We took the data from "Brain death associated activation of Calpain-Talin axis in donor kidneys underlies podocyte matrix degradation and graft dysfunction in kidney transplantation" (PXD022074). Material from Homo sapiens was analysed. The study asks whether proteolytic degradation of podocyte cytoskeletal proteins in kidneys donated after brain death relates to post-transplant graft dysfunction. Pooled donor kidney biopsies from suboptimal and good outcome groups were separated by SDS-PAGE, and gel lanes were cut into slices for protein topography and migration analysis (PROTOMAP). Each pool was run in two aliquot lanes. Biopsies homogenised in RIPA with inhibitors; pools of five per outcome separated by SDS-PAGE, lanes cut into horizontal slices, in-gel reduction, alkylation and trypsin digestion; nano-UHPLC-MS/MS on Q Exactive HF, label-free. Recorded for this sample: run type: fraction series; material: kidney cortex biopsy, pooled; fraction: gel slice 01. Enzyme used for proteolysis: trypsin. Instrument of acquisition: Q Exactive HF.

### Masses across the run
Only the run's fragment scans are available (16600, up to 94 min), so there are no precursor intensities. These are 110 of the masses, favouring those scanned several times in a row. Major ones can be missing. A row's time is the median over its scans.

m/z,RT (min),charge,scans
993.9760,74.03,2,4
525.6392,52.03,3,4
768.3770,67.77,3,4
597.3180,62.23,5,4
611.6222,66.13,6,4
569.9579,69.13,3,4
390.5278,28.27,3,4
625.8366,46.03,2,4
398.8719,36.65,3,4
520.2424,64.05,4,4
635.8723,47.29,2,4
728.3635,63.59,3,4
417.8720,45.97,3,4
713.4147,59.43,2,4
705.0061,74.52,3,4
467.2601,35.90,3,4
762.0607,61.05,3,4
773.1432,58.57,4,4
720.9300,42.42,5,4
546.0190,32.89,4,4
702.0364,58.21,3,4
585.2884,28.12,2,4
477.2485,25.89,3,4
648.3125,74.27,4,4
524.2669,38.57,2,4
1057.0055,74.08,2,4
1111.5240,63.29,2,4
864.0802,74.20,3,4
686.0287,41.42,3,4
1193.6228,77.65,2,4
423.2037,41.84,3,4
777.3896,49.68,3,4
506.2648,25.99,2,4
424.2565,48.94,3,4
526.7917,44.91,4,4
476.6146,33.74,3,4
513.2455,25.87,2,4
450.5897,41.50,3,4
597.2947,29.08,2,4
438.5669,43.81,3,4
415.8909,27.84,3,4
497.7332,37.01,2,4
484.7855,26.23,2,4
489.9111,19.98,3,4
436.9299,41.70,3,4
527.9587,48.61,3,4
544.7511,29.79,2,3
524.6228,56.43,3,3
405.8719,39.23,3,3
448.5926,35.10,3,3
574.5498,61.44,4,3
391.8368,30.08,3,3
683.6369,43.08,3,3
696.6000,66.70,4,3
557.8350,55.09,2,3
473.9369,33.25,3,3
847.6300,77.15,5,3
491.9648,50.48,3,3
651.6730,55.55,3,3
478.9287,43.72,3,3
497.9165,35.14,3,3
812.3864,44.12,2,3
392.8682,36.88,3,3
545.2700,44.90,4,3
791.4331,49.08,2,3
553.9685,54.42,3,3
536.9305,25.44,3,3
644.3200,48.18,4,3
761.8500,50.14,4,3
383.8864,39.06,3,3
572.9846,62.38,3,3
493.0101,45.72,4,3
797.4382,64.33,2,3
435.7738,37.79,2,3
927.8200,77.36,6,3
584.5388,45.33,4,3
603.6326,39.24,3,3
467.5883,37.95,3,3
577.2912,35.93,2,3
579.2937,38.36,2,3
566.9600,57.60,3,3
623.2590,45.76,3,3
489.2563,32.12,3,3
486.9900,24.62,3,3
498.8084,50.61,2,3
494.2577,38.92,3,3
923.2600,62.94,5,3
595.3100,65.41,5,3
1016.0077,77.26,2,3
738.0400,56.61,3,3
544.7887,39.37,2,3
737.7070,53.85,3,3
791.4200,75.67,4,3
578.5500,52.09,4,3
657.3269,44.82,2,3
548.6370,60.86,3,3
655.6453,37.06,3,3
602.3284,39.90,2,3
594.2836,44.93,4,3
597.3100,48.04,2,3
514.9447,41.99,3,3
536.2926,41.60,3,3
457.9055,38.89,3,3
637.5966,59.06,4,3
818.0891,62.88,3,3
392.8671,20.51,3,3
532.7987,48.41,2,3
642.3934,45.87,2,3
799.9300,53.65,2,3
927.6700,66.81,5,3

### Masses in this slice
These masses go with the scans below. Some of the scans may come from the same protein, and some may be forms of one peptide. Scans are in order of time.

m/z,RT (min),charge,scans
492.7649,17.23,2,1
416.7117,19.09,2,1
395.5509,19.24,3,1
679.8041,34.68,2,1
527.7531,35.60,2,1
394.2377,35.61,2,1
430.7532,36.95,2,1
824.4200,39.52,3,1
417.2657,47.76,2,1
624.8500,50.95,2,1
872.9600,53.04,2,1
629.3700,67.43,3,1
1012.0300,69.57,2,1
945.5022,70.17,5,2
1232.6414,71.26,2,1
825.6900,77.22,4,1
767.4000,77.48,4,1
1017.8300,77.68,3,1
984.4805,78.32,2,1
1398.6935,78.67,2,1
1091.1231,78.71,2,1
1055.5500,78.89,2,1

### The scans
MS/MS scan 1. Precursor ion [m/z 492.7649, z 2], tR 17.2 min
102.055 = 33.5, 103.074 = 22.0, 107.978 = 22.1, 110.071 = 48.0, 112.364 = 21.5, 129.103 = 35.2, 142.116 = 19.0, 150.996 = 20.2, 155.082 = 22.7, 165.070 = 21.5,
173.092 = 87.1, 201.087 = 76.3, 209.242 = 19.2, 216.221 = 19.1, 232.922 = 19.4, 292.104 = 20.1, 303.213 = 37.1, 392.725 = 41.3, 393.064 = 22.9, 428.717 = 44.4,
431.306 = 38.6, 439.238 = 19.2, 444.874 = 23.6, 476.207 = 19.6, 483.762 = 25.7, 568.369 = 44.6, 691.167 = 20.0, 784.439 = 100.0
Peptide: AESEHKRK
P(correct): 98%
Ions assigned:
303.213,y_2
431.306,y_3
568.369,y_4
784.439,y_6
392.725,y_6++
201.087,b_2
129.103,y_1-H2O
173.092,a_2
483.762,precursor-H2O++
102.055,imm E
110.071,imm H

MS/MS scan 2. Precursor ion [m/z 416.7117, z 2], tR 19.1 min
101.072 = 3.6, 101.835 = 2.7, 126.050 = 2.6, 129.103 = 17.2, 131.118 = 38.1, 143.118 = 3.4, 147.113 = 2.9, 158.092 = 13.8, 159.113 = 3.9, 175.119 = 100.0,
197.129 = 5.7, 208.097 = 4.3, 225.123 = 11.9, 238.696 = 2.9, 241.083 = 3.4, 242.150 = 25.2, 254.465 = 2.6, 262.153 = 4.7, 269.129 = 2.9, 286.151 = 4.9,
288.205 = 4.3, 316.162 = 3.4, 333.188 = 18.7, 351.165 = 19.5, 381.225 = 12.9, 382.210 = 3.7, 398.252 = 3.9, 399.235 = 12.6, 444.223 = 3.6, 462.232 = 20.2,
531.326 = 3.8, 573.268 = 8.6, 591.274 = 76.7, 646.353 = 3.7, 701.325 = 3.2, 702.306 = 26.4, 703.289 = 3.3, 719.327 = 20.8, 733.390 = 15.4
Peptide: LQEEASR
P(correct): 99%
Ions assigned:
175.119,y_1
262.153,y_2
333.188,y_3
462.232,y_4
591.274,y_5
719.327,y_6
242.150,b_2
158.092,y_1-NH3
316.162,y_3-NH3
444.223,y_4-H2O
573.268,y_5-H2O
701.325,y_6-H2O
702.306,y_6-NH3
351.165,y_6-H2O++
225.123,b_2-NH3
101.072,imm Q

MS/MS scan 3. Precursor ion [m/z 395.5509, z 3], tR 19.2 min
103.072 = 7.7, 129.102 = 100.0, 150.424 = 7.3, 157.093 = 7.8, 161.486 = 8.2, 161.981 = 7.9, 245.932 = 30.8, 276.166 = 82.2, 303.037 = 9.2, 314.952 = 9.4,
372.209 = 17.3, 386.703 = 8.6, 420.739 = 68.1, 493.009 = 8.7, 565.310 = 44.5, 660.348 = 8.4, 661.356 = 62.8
Peptide: no confident match

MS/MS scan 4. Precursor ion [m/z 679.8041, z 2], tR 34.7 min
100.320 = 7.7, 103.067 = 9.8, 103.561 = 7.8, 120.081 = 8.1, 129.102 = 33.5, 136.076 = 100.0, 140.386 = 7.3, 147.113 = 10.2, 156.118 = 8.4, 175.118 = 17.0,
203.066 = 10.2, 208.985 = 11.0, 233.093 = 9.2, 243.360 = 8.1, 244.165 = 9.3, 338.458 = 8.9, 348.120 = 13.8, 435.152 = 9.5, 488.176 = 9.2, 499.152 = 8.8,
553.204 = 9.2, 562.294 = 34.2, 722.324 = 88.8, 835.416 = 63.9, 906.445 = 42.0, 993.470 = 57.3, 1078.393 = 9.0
Peptide: DSYSAIC[Carbamidomethyl]STAQR
P(correct): 99%
Ions assigned:
175.118,y_1
562.294,y_5
722.324,y_6
835.416,y_7
906.445,y_8
993.470,y_9
203.066,b_2
348.120,b_3-H2O
435.152,b_4-H2O
136.076,imm Y

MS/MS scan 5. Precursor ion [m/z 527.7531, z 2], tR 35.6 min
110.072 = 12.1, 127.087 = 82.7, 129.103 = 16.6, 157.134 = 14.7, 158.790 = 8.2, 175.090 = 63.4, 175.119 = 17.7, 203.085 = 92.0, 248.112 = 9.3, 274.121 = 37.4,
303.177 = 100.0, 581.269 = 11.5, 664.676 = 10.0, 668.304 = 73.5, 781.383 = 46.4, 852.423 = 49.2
Peptide: AMALSYDQR
P(correct): 99%
Ions assigned:
175.119,y_1
303.177,y_2
581.269,y_4
668.304,y_5
781.383,y_6
852.423,y_7
203.085,b_2
274.121,b_3
175.090,a_2

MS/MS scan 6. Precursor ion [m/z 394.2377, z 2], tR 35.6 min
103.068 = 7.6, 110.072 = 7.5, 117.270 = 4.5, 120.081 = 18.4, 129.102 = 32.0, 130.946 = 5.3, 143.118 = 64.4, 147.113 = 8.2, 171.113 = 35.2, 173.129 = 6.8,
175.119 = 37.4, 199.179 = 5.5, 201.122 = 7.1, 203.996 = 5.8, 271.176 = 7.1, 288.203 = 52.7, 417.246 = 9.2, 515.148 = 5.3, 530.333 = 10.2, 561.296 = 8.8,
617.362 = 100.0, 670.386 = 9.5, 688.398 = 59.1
Peptide: VASLELR
P(correct): 99%
Ions assigned:
175.119,y_1
288.203,y_2
417.246,y_3
530.333,y_4
617.362,y_5
688.398,y_6
171.113,b_2
271.176,y_2-NH3
670.386,y_6-H2O
143.118,a_2
173.129,internal-SL-CO
201.122,internal-SL

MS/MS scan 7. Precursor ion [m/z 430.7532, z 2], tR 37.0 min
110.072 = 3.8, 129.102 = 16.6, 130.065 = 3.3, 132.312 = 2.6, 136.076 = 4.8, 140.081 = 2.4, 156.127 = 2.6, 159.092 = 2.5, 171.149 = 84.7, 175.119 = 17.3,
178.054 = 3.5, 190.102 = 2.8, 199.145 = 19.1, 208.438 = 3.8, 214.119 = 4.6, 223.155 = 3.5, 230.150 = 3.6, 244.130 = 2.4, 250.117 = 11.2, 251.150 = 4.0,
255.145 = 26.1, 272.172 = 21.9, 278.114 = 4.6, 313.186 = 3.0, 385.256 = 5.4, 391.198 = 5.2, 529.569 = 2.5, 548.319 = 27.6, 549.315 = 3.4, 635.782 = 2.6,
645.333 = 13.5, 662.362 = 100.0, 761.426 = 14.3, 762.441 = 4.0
Peptide: VVNYLPR
P(correct): 99%
Ions assigned:
175.119,y_1
272.172,y_2
385.256,y_3
548.319,y_4
662.362,y_5
761.426,y_6
199.145,b_2
313.186,b_3
255.145,y_2-NH3
645.333,y_5-NH3
171.149,a_2
214.119,internal-VN
250.117,internal-NY-CO
278.114,internal-NY
391.198,internal-NYL
136.076,imm Y

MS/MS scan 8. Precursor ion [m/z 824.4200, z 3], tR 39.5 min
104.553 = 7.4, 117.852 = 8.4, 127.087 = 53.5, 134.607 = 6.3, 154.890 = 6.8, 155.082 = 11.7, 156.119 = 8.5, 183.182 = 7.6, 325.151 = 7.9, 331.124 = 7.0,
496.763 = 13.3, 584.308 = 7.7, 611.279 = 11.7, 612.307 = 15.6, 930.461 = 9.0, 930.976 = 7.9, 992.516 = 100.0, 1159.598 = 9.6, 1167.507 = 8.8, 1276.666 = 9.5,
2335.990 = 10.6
Peptide: not identified

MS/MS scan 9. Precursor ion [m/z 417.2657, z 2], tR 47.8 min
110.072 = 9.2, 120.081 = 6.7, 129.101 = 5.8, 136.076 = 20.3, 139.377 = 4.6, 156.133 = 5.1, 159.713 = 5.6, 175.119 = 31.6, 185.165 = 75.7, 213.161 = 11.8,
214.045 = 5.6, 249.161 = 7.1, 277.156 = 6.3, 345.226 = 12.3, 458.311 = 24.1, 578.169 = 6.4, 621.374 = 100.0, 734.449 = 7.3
Peptide: VIYLGLR
P(correct): 99%
Ions assigned:
175.119,y_1
345.226,y_3
458.311,y_4
621.374,y_5
213.161,b_2
185.165,a_2
249.161,internal-IY-CO
277.156,internal-IY
136.076,imm Y

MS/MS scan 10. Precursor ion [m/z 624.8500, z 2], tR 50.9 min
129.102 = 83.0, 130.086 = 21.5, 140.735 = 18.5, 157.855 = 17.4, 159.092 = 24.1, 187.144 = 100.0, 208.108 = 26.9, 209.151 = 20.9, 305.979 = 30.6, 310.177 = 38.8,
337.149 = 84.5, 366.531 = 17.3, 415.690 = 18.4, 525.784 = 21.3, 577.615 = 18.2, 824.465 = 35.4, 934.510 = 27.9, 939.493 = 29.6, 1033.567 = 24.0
Peptide: KSVPASNAIAYK
P(correct): 90%
Ions assigned:
310.177,y_2
934.510,y_9
1033.567,y_10
129.102,y_1-H2O
130.086,y_1-NH3

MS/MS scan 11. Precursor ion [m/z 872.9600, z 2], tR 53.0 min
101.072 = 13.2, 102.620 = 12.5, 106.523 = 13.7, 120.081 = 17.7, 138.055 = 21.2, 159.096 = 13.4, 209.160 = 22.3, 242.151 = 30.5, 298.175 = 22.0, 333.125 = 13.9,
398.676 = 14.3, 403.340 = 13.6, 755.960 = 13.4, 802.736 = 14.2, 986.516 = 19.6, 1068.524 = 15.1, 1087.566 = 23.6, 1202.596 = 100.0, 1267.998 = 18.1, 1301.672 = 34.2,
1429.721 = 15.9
Peptide: TTLQVDTLNAELAAER
P(correct): 90%
Ions assigned:
1087.566,y_10
1202.596,y_11
1301.672,y_12
1429.721,y_13
986.516,b_9
298.175,b_3-H2O
242.151,internal-LQ
101.072,imm Q

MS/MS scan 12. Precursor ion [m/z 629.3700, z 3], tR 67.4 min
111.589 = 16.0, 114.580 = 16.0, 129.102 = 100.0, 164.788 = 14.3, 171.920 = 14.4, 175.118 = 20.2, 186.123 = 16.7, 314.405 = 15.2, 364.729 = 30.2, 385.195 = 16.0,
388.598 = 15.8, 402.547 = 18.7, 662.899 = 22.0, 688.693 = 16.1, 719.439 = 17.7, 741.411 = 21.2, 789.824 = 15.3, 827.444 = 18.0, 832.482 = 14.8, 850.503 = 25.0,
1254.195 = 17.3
Peptide: no reliable match

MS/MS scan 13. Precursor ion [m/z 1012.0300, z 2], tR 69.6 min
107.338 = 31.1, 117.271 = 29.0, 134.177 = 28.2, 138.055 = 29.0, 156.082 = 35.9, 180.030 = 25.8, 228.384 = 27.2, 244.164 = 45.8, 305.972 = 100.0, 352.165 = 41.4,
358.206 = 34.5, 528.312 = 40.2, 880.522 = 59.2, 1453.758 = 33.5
Peptide: HASLRHSLFNTETAVNPK selected as M+1
P(correct): 55%
Other contenders: other (prob. 45%)
Ions assigned:
244.164,y_2
358.206,y_3
528.312,y_5

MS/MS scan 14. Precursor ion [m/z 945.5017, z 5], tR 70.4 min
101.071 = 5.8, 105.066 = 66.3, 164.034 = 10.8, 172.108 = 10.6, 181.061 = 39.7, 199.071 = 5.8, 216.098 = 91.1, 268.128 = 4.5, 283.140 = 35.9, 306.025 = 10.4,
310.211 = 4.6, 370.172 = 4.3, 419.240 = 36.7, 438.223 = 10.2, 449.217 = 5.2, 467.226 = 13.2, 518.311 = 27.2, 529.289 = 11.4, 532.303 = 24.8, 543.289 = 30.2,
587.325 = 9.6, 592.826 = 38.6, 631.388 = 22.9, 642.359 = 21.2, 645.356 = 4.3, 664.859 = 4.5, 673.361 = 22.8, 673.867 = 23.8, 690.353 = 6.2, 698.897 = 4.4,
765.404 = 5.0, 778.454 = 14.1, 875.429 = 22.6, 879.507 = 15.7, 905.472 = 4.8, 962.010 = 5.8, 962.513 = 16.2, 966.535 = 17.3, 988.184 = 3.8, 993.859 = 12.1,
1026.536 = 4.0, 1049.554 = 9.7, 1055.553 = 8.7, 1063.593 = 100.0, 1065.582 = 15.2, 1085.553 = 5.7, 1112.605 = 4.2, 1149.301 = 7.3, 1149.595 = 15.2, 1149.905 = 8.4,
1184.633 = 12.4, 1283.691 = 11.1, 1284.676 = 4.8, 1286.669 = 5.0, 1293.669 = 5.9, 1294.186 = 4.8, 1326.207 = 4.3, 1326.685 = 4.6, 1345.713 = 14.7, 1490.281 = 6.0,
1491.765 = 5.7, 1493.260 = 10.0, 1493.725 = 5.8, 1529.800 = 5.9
Peptide: unidentified

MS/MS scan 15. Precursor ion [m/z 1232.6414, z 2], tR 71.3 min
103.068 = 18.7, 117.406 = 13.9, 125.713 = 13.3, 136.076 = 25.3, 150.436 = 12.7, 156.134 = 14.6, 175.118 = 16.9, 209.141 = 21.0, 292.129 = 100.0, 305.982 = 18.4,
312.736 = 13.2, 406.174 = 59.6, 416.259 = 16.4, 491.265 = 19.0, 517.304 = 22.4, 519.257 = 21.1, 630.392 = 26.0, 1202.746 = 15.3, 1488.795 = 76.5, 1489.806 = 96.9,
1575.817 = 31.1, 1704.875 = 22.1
Peptide: YQNILEQSPEYENLLLTLQR
P(correct): 90%
Ions assigned:
175.118,y_1
416.259,y_3
517.304,y_4
630.392,y_5
1488.795,y_12
1575.817,y_13
292.129,b_2
406.174,b_3
519.257,b_4
136.076,imm Y
1489.806,y_12 M+1

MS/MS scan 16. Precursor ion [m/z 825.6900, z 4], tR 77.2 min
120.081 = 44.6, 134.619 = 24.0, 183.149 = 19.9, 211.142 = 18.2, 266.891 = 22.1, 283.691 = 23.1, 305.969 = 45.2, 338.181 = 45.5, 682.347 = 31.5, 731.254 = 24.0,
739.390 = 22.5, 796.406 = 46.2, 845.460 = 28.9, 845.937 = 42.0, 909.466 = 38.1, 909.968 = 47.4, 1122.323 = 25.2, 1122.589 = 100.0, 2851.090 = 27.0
Peptide: AVLTHSIQ[Deamidated]SAMHSIGGVQVLFPLFAQLDYR
P(correct): 30%
Other contenders: AVLTHSIQSAMHSIGGVQVLFPLFAQLDYR selected as M+1 (prob. 5%); other (prob. 65%)
A deamidated peptide is hard to tell from a heavier isotope of the unmodified one.
Ions assigned for the first candidate:
338.181,y_2
1122.589,y_9
739.390,b_14++
796.406,b_16++
845.937,b_17++
909.968,b_18++
120.081,imm F

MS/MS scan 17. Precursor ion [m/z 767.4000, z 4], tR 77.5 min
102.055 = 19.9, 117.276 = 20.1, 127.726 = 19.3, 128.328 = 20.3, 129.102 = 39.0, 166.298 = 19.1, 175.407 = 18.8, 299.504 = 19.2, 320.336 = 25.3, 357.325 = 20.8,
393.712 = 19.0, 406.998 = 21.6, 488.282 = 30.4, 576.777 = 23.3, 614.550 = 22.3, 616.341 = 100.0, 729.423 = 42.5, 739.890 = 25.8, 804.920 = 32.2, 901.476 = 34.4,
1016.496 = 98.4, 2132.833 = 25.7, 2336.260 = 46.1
Peptide: AKELISADLEHSLAELSELDGDIQEALR selected as M+1
P(correct): 60%
Other contenders: other (prob. 40%)
Ions assigned:
488.282,y_4
616.341,y_5
729.423,y_6
901.476,y_8
1016.496,y_9
739.890,b_14++
102.055,imm E

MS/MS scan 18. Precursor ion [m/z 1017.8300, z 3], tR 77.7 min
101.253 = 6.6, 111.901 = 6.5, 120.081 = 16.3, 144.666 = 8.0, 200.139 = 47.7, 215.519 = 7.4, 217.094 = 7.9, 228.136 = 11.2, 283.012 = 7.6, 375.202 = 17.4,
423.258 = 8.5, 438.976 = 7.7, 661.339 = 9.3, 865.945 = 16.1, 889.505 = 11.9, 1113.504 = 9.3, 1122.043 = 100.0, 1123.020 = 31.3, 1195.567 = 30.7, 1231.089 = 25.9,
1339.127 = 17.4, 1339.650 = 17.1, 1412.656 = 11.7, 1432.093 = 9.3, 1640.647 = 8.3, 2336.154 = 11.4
Peptide: NLFSQAFPENGDNRDVIEDTLGC[Carbamidomethyl]LLGR selected as M+1
P(correct): 65%
Other contenders: NLFSQ[Deamidated]AFPENGDNRDVIEDTLGC[Carbamidomethyl]LLGR (prob. 25%)
A deamidated peptide is hard to tell from a heavier isotope of the unmodified one.
Ions assigned for the first candidate:
889.505,y_8
865.945,y_15++
1122.043,y_20++
1195.567,y_21++
1231.089,y_22++
228.136,b_2
375.202,b_3
661.339,b_6
1113.504,y_20-NH3++
1123.020,b_20-H2O++
200.139,a_2
120.081,imm F

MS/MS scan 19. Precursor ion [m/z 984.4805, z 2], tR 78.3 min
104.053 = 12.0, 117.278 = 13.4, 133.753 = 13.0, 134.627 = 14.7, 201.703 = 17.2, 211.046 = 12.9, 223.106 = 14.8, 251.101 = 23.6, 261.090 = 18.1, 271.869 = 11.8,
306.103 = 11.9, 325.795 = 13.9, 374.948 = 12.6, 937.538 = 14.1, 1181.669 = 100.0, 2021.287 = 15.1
Peptide: SYMEEFPFPYYIILR
P(correct): 60%
Other contenders: other (prob. 40%)
Ions assigned:
937.538,y_7
1181.669,y_9
251.101,b_2
223.106,a_2
261.090,internal-ME
104.053,imm M

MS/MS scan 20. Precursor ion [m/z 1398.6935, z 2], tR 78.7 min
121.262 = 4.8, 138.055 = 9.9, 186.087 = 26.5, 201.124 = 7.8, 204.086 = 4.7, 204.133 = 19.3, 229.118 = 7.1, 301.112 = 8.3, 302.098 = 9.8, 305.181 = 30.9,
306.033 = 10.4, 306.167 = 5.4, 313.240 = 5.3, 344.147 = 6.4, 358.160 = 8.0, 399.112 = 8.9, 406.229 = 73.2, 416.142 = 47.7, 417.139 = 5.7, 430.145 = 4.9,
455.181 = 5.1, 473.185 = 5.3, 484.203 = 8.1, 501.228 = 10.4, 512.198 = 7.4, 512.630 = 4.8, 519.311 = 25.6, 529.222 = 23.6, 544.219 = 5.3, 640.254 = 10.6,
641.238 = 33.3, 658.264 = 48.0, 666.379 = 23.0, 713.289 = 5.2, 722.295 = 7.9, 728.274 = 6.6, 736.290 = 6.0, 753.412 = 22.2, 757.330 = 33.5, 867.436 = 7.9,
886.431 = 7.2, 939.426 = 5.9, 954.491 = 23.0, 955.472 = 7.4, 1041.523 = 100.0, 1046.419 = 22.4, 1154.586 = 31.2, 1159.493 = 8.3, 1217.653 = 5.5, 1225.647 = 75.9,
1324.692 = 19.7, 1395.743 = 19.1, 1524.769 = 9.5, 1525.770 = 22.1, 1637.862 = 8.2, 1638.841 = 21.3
Peptide: NADDLEVSSDIIEAVAISSNSFITTGK
P(correct): 99%
Ions assigned:
204.133,y_2
305.181,y_3
406.229,y_4
519.311,y_5
666.379,y_6
753.412,y_7
954.491,y_9
1041.523,y_10
1154.586,y_11
1225.647,y_12
1324.692,y_13
1395.743,y_14
1524.769,y_15
1637.862,y_16
186.087,b_2
301.112,b_3
416.142,b_4
529.222,b_5
658.264,b_6
757.330,b_7
1046.419,b_10
1159.493,b_11
399.112,b_4-NH3
512.198,b_5-NH3
640.254,b_6-H2O
641.238,b_6-NH3
501.228,a_5
201.124,internal-IS
229.118,internal-DL
302.098,internal-ADD
358.160,internal-DLE
473.185,internal-DDLE

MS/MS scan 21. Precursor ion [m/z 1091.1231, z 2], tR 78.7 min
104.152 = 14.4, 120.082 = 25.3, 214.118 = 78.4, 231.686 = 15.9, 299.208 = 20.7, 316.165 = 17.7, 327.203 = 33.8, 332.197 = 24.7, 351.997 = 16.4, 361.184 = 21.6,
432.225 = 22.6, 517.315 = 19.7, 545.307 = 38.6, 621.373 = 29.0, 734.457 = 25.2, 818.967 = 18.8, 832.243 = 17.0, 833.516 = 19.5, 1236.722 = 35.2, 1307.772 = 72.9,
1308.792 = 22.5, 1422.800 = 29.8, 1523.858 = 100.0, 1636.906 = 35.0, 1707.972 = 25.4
Peptide: GGVLFAITDAFQKVIYLGLR
P(correct): 99%
Ions assigned:
621.373,y_5
734.457,y_6
833.516,y_7
1236.722,y_10
1307.772,y_11
1422.800,y_12
1523.858,y_13
818.967,y_14++
1707.972,y_15
214.118,b_3
327.203,b_4
545.307,b_6
299.208,a_4
517.315,a_6
332.197,internal-LFA
120.082,imm F

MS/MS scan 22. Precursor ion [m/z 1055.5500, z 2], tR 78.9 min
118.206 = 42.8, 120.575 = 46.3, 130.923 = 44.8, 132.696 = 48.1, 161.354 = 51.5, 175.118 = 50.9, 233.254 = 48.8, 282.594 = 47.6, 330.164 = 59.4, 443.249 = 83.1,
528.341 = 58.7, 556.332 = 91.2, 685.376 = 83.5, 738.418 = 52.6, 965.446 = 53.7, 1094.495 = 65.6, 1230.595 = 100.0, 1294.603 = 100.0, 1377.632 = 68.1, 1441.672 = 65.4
Peptide: LLTDLLFSIETDIQM[Oxidation]WR
P(correct): 90%
Ions assigned:
175.118,y_1
965.446,y_7
1094.495,y_8
1294.603,y_10
1441.672,y_11
443.249,b_4
556.332,b_5
685.376,y_5-CH4SO
528.341,a_5
330.164,internal-LTD

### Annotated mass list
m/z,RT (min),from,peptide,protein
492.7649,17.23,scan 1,AESEHKRK,MYH10
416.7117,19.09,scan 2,LQEEASR,SYNE1
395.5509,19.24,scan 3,unlabelled,-
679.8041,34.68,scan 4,DSYSAIC[Carbamidomethyl]STAQR,SYNE1
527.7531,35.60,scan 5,AMALSYDQR,LRBA
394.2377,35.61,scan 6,VASLELR,SYNE1
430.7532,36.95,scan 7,VVNYLPR,LRBA
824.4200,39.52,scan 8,unlabelled,-
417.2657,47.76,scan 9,VIYLGLR,COL15A1
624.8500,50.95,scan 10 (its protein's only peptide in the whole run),KSVPASNAIAYK,DENND4C (rests on one peptide)
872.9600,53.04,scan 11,TTLQVDTLNAELAAER,MYH10
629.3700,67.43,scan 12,unlabelled,-
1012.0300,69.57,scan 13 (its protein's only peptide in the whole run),HASLRHSLFNTETAVNPK selected as M+1 (uncertain),"NHSL2, if the peptide is right (rests on one peptide)"
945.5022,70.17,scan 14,unlabelled,-
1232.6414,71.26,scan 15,YQNILEQSPEYENLLLTLQR,SYNE1
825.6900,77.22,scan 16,AVLTHSIQ[Deamidated]SAMHSIGGVQVLFPLFAQLDYR (only a guess),"LRBA, if the peptide is right"
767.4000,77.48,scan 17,AKELISADLEHSLAELSELDGDIQEALR selected as M+1 (uncertain),"SYNE1, if the peptide is right"
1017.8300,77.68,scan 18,NLFSQAFPENGDNRDVIEDTLGC[Carbamidomethyl]LLGR selected as M+1 (uncertain),SYNE1
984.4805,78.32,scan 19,SYMEEFPFPYYIILR (uncertain),"MDN1, if the peptide is right"
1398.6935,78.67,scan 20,NADDLEVSSDIIEAVAISSNSFITTGK,LRBA
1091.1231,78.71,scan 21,GGVLFAITDAFQKVIYLGLR,COL15A1
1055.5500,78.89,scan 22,LLTDLLFSIETDIQM[Oxidation]WR,LRBA

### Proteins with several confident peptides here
- Scans 1 and 11: 2 peptides of Myosin-10 (MYH10, P35580). These scans cover residues 1248-1255 and 1762-1777 of its 1976 residues.
- Scans 2, 4, 6, 15 and 18: 5 peptides of Nesprin-1 (SYNE1, Q8NF91). These scans cover residues 4015-4026, 4605-4624, 5075-5081, 5715-5721 and 6438-6464 of its 8797 residues. Scan 17 may belong here too.
- Scans 5, 7, 20 and 22: 4 peptides of Lipopolysaccharide-responsive and beige-like anchor protein (LRBA, P50851). These scans cover residues 1044-1070, 1318-1334, 2176-2182 and 2826-2834 of its 2863 residues. Scan 16 may belong here too.
- Scans 9 and 21: 2 peptides of Collagen alpha-1(XV) chain (COL15A1, P39059). These scans cover residues 104-123 of its 1388 residues.